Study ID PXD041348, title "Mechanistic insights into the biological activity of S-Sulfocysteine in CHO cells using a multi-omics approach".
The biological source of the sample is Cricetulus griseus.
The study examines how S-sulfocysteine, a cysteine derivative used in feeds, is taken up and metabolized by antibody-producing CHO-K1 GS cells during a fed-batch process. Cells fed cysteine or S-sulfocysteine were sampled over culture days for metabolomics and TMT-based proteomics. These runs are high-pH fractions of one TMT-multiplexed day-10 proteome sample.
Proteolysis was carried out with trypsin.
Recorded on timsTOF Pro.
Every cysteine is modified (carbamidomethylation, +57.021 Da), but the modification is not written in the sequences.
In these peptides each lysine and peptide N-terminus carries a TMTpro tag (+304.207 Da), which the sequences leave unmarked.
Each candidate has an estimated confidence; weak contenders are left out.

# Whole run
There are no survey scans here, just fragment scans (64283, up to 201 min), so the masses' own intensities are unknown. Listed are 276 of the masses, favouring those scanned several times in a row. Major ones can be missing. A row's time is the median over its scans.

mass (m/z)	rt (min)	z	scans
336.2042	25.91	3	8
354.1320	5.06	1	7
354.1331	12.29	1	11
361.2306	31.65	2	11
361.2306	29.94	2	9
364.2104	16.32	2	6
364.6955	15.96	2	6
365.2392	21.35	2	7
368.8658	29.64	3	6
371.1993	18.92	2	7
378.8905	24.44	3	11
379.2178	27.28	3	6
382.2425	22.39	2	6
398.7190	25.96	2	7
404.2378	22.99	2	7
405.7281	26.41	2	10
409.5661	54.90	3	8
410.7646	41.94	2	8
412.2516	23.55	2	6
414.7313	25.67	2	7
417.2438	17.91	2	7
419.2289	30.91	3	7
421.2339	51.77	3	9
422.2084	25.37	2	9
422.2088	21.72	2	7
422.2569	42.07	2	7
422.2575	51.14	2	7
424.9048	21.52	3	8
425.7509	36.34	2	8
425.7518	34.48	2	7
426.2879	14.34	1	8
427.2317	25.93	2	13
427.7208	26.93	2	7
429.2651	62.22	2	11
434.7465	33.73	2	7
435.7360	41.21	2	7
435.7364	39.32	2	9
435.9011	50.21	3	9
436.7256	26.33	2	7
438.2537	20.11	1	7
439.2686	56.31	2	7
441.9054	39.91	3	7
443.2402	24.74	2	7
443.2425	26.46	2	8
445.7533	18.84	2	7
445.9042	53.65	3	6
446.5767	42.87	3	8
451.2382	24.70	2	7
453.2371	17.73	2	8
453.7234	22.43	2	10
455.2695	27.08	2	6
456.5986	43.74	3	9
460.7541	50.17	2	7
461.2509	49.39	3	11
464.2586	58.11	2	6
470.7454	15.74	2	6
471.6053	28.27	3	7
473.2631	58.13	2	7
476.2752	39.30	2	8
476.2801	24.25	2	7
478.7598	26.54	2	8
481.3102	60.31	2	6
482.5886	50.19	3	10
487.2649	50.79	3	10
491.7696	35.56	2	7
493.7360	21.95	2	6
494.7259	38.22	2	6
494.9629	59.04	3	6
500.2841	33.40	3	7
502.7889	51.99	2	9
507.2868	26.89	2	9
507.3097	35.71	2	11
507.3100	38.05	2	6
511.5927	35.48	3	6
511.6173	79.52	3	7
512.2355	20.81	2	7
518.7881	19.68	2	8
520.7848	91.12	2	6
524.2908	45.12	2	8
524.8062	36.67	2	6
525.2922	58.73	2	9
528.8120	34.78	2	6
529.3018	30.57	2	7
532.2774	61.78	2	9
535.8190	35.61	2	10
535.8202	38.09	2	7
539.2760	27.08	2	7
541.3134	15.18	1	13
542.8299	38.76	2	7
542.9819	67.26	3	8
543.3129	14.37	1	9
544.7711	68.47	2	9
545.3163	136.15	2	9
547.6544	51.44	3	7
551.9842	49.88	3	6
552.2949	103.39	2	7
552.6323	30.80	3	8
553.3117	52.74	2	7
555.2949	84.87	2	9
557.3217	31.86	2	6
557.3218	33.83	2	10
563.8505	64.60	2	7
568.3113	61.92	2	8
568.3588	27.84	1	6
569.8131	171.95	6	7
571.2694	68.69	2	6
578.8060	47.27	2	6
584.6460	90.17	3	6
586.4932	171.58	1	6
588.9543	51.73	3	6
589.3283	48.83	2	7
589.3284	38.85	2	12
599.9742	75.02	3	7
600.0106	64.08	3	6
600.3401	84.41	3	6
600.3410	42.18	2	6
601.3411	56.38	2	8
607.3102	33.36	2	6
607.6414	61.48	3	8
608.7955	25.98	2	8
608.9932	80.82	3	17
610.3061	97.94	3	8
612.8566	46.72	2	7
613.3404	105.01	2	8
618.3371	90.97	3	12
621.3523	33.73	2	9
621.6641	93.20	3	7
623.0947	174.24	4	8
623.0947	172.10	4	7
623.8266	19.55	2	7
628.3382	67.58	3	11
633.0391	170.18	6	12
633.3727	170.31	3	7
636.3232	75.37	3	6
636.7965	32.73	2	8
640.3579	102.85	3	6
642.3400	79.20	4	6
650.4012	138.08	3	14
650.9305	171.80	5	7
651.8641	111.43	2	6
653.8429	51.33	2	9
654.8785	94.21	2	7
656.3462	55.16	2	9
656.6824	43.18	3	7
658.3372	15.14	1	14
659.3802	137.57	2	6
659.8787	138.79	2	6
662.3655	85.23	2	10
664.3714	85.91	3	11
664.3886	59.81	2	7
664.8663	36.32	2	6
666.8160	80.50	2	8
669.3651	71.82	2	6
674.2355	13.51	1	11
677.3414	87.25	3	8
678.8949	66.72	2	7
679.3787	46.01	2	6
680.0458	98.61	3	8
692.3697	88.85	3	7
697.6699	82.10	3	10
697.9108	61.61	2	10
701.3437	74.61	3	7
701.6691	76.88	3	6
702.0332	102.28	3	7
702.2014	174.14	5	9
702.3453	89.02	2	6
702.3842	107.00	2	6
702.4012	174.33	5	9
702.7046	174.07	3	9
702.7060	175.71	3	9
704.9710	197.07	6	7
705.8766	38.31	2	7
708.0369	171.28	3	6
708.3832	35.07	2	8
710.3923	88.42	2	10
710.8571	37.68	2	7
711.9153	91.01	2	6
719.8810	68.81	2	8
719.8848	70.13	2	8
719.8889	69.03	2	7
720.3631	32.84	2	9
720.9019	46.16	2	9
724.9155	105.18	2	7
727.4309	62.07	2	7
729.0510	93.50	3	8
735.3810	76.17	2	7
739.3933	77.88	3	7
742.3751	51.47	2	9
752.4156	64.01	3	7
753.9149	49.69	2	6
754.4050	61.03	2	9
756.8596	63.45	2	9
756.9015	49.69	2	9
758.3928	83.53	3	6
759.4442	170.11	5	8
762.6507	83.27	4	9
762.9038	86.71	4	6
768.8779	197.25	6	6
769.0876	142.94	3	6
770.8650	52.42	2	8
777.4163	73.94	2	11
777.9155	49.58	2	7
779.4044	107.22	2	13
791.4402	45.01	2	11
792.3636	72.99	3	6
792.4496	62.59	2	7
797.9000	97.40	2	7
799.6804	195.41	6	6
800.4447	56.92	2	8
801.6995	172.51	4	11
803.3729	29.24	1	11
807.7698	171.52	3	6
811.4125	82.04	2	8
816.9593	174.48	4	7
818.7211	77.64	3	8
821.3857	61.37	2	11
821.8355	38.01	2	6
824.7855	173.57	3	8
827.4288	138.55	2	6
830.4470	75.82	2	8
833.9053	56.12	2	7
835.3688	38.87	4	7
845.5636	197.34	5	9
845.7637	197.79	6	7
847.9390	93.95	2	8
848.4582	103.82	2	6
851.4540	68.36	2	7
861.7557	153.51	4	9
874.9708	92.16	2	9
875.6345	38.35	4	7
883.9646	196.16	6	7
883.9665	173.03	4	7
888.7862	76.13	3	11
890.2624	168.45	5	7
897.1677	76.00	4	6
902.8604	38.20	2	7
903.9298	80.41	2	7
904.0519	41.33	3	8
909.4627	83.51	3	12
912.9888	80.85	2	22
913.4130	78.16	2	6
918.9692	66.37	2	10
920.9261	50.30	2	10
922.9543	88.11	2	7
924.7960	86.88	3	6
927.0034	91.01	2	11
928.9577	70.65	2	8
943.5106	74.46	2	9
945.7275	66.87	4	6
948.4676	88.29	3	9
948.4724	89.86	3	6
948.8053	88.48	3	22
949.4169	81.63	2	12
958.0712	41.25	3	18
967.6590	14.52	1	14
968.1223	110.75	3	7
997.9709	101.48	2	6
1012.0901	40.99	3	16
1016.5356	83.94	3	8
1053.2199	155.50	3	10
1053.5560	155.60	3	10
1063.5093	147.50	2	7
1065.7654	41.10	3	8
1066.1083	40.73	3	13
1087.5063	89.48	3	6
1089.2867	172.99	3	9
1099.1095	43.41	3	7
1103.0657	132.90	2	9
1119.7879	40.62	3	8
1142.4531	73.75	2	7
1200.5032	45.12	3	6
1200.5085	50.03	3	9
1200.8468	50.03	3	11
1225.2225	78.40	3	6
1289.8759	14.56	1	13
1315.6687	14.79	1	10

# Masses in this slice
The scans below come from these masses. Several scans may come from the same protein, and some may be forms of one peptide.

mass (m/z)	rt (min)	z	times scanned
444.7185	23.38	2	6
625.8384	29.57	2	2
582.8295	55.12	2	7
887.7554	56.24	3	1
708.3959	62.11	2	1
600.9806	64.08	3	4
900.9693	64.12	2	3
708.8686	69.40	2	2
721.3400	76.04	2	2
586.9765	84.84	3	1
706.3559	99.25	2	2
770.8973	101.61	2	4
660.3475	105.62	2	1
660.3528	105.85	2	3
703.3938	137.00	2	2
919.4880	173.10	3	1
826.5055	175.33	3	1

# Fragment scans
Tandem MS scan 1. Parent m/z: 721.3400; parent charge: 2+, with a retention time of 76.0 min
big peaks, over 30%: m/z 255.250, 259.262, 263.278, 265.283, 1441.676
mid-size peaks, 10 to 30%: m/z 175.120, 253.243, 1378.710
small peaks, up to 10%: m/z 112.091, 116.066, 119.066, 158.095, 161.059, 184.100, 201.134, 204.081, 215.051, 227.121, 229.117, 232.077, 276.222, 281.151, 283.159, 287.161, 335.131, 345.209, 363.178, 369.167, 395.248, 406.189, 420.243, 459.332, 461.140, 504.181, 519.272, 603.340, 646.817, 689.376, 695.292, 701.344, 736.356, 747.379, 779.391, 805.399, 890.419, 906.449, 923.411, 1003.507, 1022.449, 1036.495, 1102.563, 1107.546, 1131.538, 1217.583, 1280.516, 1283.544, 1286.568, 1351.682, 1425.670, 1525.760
Rank 1: DCDLDIACR - 0.90
Source protein: Aldehyde dehydrogenase (LOC100757658, A0A9J7GDZ1)
Peak assignments:
  1441.676 prec
  175.120 y1
  923.411 b5
  747.379 y6
  158.095 y1-NH3
  519.272 y4
  695.292 b3
  1036.495 b6
  1107.546 b7
  406.189 y3
  420.243 b1
  1022.449 y8

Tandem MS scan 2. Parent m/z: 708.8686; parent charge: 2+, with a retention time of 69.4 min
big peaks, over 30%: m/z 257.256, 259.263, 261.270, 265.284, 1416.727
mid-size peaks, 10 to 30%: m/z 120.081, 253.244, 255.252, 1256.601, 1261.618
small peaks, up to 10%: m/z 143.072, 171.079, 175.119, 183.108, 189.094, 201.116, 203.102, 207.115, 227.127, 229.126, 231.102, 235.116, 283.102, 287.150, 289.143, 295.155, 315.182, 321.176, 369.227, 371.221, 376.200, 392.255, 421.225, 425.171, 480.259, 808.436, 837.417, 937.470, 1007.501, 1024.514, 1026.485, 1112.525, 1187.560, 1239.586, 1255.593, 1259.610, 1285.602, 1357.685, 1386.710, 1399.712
Rank 1: SSTEVESFAR - 0.90
Source protein: Glutathione peroxidase (Gpx8, A0A9J7JGT2)
Peak assignments:
  1416.727 prec
  120.081 imm(F)
  175.119 y1
  229.126 y2-NH3
  1024.514 b7
  480.259 y4
  808.436 b5
  837.417 y7
  937.470 b6
  376.200 y3-NH3

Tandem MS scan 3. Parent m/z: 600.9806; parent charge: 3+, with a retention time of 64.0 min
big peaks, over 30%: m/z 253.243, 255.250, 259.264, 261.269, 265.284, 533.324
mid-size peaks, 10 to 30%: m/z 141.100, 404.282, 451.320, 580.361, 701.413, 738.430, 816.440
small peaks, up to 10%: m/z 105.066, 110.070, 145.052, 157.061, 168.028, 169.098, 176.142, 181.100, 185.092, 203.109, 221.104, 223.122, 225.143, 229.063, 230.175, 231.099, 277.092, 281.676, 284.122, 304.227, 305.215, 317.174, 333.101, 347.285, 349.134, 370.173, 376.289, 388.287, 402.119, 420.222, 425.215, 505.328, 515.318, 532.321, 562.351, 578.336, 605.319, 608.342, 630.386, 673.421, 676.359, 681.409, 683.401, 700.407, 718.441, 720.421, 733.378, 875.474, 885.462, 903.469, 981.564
Rank 1: VEPADSCGTEK - 0.99
Source protein: 4-trimethylaminobutyraldehyde dehydrogenase (Aldh9a1, A0A8C2N043)
Peak assignments:
  533.324 b2
  816.440 b5
  404.282 b1
  580.361 y2
  738.430 y4
  451.320 y1
  701.413 b4
  681.409 y3
  376.289 a1
  505.328 a2
  562.351 y2-H2O
  673.421 a4
  305.215 cleaved tag
  284.122 internal-PAD
  720.421 y4-H2O
  903.469 b6
  885.462 b6-H2O
  515.318 b2-H2O
  683.401 b4-H2O
  875.474 a6
  281.676 y2-H2O^2+

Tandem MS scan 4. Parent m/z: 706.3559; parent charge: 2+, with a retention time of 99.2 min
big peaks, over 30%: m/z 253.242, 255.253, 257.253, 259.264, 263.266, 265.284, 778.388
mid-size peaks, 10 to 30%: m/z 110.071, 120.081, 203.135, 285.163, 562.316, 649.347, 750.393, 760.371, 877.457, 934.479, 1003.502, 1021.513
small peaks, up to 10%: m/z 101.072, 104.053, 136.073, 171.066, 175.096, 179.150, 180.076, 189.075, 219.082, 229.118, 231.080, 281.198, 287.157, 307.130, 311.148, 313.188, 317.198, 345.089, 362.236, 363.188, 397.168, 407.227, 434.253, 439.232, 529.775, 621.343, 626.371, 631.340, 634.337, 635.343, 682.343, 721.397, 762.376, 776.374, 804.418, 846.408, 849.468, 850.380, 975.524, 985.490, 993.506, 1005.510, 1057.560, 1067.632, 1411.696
Rank 1: EQSEVGSMGAL - 0.99
Source protein: Protein transport protein Sec61 subunit alpha isoform X2 (Sec61a1, A0A8C2MAA1)
Peak assignments:
  778.388 b4
  934.479 b6
  1021.513 b7
  649.347 b3
  877.457 b5
  1003.502 b7-H2O
  562.316 b2
  750.393 a4
  760.371 b4-H2O
  104.053 imm(M)
  631.340 b3-H2O
  434.253 b1
  101.072 imm(Q)
  1411.696 prec
  849.468 a5

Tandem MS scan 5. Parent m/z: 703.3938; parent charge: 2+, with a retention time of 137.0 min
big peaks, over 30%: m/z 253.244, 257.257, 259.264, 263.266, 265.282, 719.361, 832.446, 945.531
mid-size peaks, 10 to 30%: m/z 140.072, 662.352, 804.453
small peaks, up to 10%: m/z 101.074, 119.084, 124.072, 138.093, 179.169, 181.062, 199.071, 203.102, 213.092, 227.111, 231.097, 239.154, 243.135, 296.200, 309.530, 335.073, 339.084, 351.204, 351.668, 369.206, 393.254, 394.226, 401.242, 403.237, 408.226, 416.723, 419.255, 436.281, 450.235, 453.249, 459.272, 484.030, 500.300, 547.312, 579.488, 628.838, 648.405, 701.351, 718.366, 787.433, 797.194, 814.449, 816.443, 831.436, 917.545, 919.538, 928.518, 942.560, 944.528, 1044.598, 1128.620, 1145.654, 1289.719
Rank 1: NQDGLLVTEL - 0.99
Source protein: Beta-ureidopropionase (Upb1, G3HY21)
Peak assignments:
  832.446 b5
  719.361 b4
  945.531 b6
  804.453 a5
  203.102 internal-TE-CO
  231.097 internal-TE
  243.135 y2-H2O
  547.312 b2
  1044.598 b7
  419.255 b1
  1145.654 b8
  701.351 b4-H2O
  1128.620 b8-NH3

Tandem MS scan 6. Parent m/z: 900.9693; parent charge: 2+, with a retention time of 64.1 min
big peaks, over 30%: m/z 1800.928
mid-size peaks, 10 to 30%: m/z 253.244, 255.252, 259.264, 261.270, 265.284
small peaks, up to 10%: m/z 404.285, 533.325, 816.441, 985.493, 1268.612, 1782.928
The same neutral mass as scan 3, at another charge and at about the same time. Recurring here: scan 3's b1, b2 and b5.
Rank 1: VEPADSCGTEK - 0.90
Source protein: 4-trimethylaminobutyraldehyde dehydrogenase (Aldh9a1, A0A8C2N043)
Peak assignments:
  1800.928 prec
  533.325 b2
  816.441 b5
  985.493 y6
  1268.612 y9
  404.285 b1

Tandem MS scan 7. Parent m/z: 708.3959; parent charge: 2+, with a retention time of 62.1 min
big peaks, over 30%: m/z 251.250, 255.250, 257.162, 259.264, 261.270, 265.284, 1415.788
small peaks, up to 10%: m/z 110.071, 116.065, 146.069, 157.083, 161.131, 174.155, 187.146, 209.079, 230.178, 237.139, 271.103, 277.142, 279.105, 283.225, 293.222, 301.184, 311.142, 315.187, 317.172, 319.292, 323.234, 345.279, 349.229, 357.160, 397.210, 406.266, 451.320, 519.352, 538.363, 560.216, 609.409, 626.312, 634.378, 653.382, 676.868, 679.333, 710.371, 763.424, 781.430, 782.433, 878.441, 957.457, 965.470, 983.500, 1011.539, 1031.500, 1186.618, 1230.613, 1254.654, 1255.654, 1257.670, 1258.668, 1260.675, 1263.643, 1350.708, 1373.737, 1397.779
Rank 1: TIDEDSK - 0.90
Source protein: DEP domain-containing protein 7 (Depdc7, A0A8C2QPH6)
Peak assignments:
  634.378 b3
  782.433 y4
  878.441 b5
  538.363 y2
  965.470 b6
  653.382 y3
  406.266 b1
  519.352 b2
  763.424 b4
  451.320 y1

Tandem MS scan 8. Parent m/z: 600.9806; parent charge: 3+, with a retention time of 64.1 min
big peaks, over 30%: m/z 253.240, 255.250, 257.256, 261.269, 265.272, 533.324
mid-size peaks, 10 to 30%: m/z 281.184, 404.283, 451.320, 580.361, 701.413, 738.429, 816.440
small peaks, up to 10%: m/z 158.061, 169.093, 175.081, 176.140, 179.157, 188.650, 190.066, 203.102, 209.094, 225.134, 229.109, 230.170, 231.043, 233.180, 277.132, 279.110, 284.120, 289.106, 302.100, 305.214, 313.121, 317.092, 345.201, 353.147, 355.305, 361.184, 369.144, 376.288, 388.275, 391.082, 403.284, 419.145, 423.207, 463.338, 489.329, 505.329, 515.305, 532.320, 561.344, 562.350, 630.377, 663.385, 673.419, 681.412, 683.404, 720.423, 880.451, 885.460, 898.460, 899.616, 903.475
The same precursor as scan 3 and at about the same time. Recurring here: that scan's b2, b4, b5, b6, y1, y2, y3 and y4.
Rank 1: VEPADSCGTEK - 0.99
Source protein: 4-trimethylaminobutyraldehyde dehydrogenase (Aldh9a1, A0A8C2N043)
Peak assignments:
  533.324 b2
  404.283 b1
  816.440 b5
  451.320 y1
  738.429 y4
  580.361 y2
  701.413 b4
  505.329 a2
  681.412 y3
  903.475 b6
  720.423 y4-H2O
  673.419 a4
  376.288 a1
  630.377 b3
  885.460 b6-H2O
  562.350 y2-H2O
  305.214 cleaved tag
  683.404 b4-H2O
  880.451 y5-H2O
  898.460 y5

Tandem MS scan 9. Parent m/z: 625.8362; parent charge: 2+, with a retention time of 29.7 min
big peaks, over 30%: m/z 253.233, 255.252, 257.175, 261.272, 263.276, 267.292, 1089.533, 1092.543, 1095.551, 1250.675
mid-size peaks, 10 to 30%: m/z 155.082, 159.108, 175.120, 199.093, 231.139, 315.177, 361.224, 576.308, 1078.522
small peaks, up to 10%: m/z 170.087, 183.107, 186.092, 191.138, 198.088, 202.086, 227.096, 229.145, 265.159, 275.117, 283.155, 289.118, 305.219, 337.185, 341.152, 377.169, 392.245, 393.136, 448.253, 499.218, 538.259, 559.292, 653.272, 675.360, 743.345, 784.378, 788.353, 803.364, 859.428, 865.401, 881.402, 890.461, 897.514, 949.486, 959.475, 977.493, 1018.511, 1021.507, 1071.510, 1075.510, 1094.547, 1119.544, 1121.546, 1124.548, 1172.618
Rank 1: SGPEQSSVR - 0.85; another sequence or form - 0.15
Source protein: Golgi-specific brefeldin A-resistance guanine nucleotide exchange factor 1 (GBF1, Q9R1D7)
Peak assignments:
  1250.675 prec
  175.120 y1
  576.308 y5
  361.224 y3
  675.360 b4
  859.428 y8
  392.245 b1
  977.493 b7
  448.253 y4
  890.461 b6
  559.292 y5-NH3
  959.475 b7-H2O

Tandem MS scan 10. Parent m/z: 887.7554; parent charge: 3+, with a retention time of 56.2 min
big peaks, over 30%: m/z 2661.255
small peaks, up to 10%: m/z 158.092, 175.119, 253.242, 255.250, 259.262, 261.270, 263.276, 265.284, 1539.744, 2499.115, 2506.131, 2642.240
Rank 1: ETSRPSYEAVDSTQEANSTER - 0.60; another sequence or form - 0.40
Source protein: Golgi-specific brefeldin A-resistance guanine nucleotide exchange factor 1 (GBF1, Q9R1D7), if the peptide is right
Peak assignments:
  2661.255 prec
  1539.744 b11
  175.119 y1
  158.092 y1-NH3

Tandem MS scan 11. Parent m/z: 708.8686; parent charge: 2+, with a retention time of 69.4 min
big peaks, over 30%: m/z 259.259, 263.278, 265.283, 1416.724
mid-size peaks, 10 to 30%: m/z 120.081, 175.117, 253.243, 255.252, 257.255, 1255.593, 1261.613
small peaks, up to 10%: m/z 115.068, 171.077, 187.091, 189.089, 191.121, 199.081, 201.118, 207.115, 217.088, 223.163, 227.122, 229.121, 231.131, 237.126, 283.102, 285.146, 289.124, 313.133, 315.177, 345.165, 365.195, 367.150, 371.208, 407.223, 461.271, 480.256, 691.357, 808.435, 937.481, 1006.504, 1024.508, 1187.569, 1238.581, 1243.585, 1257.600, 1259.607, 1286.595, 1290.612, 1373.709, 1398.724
The same precursor as scan 2 and at about the same time. Recurring here: that scan's b5, b6, b7, y1 and y4.
Rank 1: SSTEVESFAR - 0.90
Source protein: Glutathione peroxidase (Gpx8, A0A9J7JGT2)
Peak assignments:
  1416.724 prec
  120.081 imm(F)
  175.117 y1
  808.435 b5
  480.256 y4
  937.481 b6
  1024.508 b7
  1006.504 b7-H2O
  691.357 b4-H2O
  461.271 b2-H2O

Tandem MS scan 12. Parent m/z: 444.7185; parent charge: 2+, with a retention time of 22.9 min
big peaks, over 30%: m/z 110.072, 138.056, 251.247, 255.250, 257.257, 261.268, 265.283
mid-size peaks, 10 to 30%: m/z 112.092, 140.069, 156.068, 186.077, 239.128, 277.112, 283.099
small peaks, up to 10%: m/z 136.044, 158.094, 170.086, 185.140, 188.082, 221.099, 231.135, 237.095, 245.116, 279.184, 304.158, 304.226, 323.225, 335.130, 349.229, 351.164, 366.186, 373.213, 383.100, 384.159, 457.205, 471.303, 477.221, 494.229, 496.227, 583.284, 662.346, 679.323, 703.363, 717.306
Rank 1: none found

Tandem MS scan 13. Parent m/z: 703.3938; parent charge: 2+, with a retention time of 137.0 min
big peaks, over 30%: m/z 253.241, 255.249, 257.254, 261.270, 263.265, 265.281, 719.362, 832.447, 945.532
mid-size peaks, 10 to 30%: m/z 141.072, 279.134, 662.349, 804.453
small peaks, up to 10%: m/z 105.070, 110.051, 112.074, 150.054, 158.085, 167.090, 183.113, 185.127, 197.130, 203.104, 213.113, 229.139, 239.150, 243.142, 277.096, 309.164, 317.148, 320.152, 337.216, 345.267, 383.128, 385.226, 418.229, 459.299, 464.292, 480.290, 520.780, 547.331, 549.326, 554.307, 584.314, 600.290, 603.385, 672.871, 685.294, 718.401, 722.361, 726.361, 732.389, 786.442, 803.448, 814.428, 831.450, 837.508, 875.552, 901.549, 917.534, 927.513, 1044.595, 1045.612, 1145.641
Same precursor as scan 5 and at about the same time. Shared peaks include scan 5's b4, b5, b6, b7 and b8.
Rank 1: NQDGLLVTEL - 0.95
Source protein: Beta-ureidopropionase (Upb1, G3HY21)
Peak assignments:
  832.447 b5
  719.362 b4
  945.532 b6
  804.453 a5
  662.349 b3
  1044.595 b7
  814.428 b5-H2O
  917.534 a6
  927.513 b6-H2O
  1145.641 b8

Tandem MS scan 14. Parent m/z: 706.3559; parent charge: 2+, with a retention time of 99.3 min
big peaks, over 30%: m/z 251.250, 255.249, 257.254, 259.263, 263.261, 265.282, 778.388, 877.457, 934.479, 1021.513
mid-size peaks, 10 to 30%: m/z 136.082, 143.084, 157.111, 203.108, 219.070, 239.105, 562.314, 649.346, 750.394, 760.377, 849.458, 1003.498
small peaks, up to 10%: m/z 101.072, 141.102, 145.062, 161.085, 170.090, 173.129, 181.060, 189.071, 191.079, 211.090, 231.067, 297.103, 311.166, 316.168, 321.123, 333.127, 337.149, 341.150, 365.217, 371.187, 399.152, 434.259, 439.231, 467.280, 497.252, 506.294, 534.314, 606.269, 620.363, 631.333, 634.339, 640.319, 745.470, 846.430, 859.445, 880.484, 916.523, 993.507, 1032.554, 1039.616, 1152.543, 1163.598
The same precursor as scan 4 and at about the same time. Shared peaks include that scan's b1, b2, b3, b4, b5, b6 and b7.
Rank 1: EQSEVGSMGAL - 0.99
Source protein: Protein transport protein Sec61 subunit alpha isoform X2 (Sec61a1, A0A8C2MAA1)
Peak assignments:
  778.388 b4
  1021.513 b7
  934.479 b6
  877.457 b5
  1003.498 b7-H2O
  649.346 b3
  849.458 a5
  750.394 a4
  562.314 b2
  760.377 b4-H2O
  631.333 b3-H2O
  434.259 b1
  101.072 imm(Q)
  859.445 b5-H2O
  534.314 a2
  1152.543 b8

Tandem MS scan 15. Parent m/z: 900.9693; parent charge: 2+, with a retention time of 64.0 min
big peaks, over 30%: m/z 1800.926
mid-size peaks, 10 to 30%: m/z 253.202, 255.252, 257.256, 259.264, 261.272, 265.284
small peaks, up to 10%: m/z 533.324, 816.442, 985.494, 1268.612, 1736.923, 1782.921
The same precursor as scan 6 and at about the same time. Recurring here: that scan's b2, b5, y6 and y9.
Rank 1: VEPADSCGTEK - 0.60; another sequence or form - 0.40
Source protein: 4-trimethylaminobutyraldehyde dehydrogenase (Aldh9a1, A0A8C2N043), if the peptide is right
Peak assignments:
  1800.926 prec
  533.324 b2
  1268.612 y9
  816.442 b5
  985.494 y6

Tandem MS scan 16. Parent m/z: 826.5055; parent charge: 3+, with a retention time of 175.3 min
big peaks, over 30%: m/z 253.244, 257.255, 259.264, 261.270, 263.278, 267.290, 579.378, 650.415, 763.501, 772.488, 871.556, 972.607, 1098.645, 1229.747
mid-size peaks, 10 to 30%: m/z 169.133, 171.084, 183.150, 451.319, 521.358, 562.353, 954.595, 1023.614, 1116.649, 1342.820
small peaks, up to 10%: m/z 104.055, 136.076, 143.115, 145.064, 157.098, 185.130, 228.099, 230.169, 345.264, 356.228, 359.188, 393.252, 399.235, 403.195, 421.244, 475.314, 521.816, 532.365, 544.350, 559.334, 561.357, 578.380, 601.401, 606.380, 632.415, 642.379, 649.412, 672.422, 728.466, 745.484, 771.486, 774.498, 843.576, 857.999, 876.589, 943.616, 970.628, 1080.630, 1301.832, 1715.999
Rank 1: GISPIVTSGLIMQLLAGAK - 0.99
Source protein: Protein transport protein Sec61 subunit alpha isoform X2 (Sec61a1, A0A8C2MAA1)
Peak assignments:
  1098.645 b9-H2O
  772.488 b5
  579.378 y3
  871.556 b6
  650.415 y4
  972.607 b7
  763.501 y5
  1229.747 b10
  1116.649 b9
  562.353 b3
  1342.820 b11
  954.595 b7-H2O
  451.319 y1
  104.055 imm(M)
  475.314 b2
  876.589 y6
  544.350 b3-H2O
  185.130 internal-LA

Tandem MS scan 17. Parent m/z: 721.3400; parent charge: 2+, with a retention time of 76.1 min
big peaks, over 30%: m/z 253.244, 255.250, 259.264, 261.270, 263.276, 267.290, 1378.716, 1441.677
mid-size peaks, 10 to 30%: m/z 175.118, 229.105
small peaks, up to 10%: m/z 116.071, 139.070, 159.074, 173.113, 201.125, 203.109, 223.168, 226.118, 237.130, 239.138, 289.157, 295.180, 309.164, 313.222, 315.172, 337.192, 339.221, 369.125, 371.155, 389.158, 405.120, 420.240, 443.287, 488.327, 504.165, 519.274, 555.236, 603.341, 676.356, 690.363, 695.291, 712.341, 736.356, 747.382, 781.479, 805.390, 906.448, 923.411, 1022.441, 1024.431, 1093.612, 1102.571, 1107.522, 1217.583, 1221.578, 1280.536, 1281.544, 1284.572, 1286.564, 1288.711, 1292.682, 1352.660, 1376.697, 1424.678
Same precursor as scan 1 and at about the same time. The peaks in common include scan 1's b1, b3, b5, b7, y1, y4, y6 and y8.
Rank 1: DCDLDIACR - 0.90
Source protein: Aldehyde dehydrogenase (LOC100757658, A0A9J7GDZ1)
Peak assignments:
  1441.677 prec
  175.118 y1
  923.411 b5
  747.382 y6
  519.274 y4
  1022.441 y8
  1107.522 b7
  695.291 b3
  420.240 b1
  389.158 y3-NH3
  712.341 prec-H2O^2+

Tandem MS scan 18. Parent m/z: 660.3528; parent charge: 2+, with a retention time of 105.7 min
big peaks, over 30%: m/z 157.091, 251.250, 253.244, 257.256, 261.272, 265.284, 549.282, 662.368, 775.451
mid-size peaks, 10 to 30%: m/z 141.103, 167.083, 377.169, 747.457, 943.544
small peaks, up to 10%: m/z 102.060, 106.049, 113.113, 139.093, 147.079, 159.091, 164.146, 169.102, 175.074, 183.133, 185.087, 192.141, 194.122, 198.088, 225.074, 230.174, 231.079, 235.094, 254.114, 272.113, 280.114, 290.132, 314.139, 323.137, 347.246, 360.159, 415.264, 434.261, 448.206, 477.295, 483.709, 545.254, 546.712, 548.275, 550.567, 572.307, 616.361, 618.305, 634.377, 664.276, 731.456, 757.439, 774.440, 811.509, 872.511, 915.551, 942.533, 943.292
Rank 1: EDLLPAPSSS - 0.99
Source protein: Beta-ureidopropionase (Upb1, G3HY21)
Peak assignments:
  775.451 b4
  662.368 b3
  549.282 b2
  377.169 y4
  943.544 b6
  747.457 a4
  872.511 b5
  175.074 y2-H2O
  915.551 a6
  634.377 a3
  280.114 y3
  434.261 b1
  757.439 b4-H2O
  106.049 y1
  545.254 y6
  448.206 y5

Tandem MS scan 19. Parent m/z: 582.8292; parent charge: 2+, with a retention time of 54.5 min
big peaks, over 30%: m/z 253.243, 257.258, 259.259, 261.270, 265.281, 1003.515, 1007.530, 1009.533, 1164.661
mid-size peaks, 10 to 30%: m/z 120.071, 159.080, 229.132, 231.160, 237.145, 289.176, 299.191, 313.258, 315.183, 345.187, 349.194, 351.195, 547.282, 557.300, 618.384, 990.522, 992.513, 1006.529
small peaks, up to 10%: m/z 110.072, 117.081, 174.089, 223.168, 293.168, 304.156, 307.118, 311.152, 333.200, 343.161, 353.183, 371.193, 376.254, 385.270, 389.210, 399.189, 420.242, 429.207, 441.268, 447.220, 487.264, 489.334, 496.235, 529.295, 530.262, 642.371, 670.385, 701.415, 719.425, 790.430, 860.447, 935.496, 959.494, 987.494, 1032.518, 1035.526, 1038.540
Rank 1: ALETAAER - 0.90
Source protein: Beta-ureidopropionase (Upb1, G3HY21)
Peak assignments:
  547.282 y5
  618.384 b3
  701.415 b4-H2O
  304.156 y2
  489.334 b2
  429.207 y4-NH3
  376.254 b1
  719.425 b4
  530.262 y5-NH3

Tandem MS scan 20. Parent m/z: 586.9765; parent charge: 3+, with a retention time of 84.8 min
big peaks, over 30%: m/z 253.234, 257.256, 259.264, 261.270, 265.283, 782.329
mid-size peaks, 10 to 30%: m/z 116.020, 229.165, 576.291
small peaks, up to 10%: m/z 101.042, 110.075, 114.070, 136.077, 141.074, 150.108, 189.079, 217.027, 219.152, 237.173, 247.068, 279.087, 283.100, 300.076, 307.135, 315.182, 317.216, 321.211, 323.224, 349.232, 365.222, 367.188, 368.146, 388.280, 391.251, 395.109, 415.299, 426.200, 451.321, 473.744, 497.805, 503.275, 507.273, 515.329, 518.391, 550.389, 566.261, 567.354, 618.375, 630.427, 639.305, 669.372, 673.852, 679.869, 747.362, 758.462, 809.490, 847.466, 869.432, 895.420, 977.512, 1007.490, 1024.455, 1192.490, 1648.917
Rank 1: SDCDLENAVK - 0.80; another sequence or form - 0.20
Source protein: 4-trimethylaminobutyraldehyde dehydrogenase (Aldh9a1, A0A8C2N043), if the peptide is right
Peak assignments:
  782.329 b4
  507.273 b2
  451.321 y1
  895.420 b5
  550.389 y2
  1024.455 b6
  639.305 a3

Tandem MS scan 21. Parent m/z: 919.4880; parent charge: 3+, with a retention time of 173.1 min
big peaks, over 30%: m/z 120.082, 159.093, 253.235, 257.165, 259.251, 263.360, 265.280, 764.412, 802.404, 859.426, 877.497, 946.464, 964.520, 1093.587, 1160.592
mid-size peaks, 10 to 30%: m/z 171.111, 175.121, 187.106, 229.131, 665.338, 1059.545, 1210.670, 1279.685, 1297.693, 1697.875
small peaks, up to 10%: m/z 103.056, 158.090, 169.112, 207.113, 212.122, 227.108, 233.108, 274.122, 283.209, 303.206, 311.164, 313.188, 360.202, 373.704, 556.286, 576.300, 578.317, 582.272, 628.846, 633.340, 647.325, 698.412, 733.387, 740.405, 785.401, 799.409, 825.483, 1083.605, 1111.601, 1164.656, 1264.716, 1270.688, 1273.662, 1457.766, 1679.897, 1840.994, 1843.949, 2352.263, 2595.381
Compared with scan 9, the neutral mass is about 1505.78 Da heavier. Shared peaks include scan 9's y1, y5 and y8.
Rank 1: GESSVLSFVSWLTLSGPEQSSVR - 0.99
Source protein: Golgi-specific brefeldin A-resistance guanine nucleotide exchange factor 1 (GBF1, Q9R1D7)
Peak assignments:
  946.464 y9
  159.093 imm(W)
  120.082 imm(F)
  859.426 y8
  257.165 y2-NH3
  964.520 b7
  764.412 b5
  877.497 b6
  802.404 y7
  1160.592 y11
  1093.587 b8-H2O
  1297.693 b10
  1210.670 b9
  187.106 internal-SV
  1279.685 b10-H2O
  175.121 y1
  665.338 b4
  1059.545 y10
  1697.875 b13
  576.300 y5
  1273.662 y12
  647.325 b4-H2O
  1111.601 b8
  1083.605 a8
  158.090 y1-NH3
  578.317 b3
  1679.897 b13-H2O

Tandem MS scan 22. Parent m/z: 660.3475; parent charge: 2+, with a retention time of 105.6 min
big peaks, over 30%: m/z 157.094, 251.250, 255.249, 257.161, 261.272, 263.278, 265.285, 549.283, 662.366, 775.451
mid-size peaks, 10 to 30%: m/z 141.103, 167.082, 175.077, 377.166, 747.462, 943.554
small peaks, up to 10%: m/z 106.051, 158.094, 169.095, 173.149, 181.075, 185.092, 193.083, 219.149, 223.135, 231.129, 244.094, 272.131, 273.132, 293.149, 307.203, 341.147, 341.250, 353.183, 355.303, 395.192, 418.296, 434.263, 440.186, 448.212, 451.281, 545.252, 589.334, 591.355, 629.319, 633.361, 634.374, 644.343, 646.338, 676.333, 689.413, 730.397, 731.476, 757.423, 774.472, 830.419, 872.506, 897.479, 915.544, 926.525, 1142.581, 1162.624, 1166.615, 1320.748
Same precursor as scan 18 and at about the same time. The peaks in common include that scan's b3, b4, b5, b6, y1, y4, y5 and y6.
Rank 1: EDLLPAPSSS - 0.90
Source protein: Beta-ureidopropionase (Upb1, G3HY21)
Peak assignments:
  775.451 b4
  662.366 b3
  549.283 b2
  377.166 y4
  747.462 a4
  943.554 b6
  872.506 b5
  634.374 a3
  915.544 a6
  448.212 y5
  434.263 b1
  106.051 y1
  545.252 y6
  353.183 internal-PAPS
  193.083 y2

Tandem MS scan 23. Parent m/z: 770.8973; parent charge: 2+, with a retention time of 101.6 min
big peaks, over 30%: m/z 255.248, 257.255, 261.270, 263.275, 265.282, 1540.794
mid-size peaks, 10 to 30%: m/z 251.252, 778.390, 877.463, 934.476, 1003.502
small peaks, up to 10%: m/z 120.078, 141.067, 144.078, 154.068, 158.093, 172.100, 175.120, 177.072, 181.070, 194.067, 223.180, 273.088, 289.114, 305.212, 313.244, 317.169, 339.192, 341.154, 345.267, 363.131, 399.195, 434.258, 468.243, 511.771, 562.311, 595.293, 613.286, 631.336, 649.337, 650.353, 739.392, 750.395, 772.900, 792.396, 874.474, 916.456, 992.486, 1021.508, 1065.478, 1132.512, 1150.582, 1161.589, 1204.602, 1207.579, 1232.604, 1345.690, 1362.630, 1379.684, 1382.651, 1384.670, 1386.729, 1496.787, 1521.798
Relative to scan 4, this peptide measures about 129.08 Da heavier. Recurring here: that scan's b1, b2, b3, b4, b5, b6 and b7.
Rank 1: EQSEVGSM[Oxidation]GALL - 0.99
Source protein: Protein transport protein Sec61 subunit alpha isoform X2 (Sec61a1, A0A8C2MAA1)
Peak assignments:
  877.463 b5
  778.390 b4
  934.476 b6
  1003.502 b7-H2O
  1207.579 b9-H2O
  305.212 cleaved tag
  750.395 a4
  1021.508 b7
  649.337 b3
  1232.604 b10-CH4SO
  562.311 b2
  631.336 b3-H2O
  434.258 b1
  1345.690 b11-CH4SO
  916.456 b6-H2O

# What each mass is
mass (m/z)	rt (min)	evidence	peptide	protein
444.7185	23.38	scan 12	unknown	-
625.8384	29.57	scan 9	SGPEQSSVR	GBF1
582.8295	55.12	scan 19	ALETAAER	Upb1
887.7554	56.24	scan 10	ETSRPSYEAVDSTQEANSTER (uncertain)	GBF1, if the peptide is right
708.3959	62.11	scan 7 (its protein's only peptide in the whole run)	TIDEDSK	Depdc7 (rests on one peptide)
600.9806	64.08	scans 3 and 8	VEPADSCGTEK	Aldh9a1
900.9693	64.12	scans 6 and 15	VEPADSCGTEK	Aldh9a1
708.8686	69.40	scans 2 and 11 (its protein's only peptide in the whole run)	SSTEVESFAR	Gpx8 (rests on one peptide)
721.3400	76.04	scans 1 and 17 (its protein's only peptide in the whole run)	DCDLDIACR	Aldehyde dehydrogenase (A0A9J7GDZ1) (rests on one peptide)
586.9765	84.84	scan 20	SDCDLENAVK (uncertain)	Aldh9a1, if the peptide is right
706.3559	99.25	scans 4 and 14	EQSEVGSMGAL	Sec61a1
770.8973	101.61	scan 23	EQSEVGSM[Oxidation]GALL	Sec61a1
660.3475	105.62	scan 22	EDLLPAPSSS	Upb1
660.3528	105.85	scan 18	EDLLPAPSSS	Upb1
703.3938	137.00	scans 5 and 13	NQDGLLVTEL	Upb1
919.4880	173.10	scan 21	GESSVLSFVSWLTLSGPEQSSVR	GBF1
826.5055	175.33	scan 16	GISPIVTSGLIMQLLAGAK	Sec61a1

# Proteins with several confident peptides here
- Scans 4, 14, 16 and 23: 3 peptides of Protein transport protein Sec61 subunit alpha isoform X2 (Sec61a1, A0A8C2MAA1). These scans cover residues 80-98 and 464-475 of its 476 residues.
- Scans 5, 13, 18, 19 and 22: 3 peptides of Beta-ureidopropionase (Upb1, G3HY21). These scans cover residues 43-50, 333-342 and 384-393 of its 393 residues.
- Scans 9 and 21: 2 peptides of Golgi-specific brefeldin A-resistance guanine nucleotide exchange factor 1 (GBF1, Q9R1D7). These scans cover residues 1070-1092 of its 1856 residues. Scan 10 may belong here too.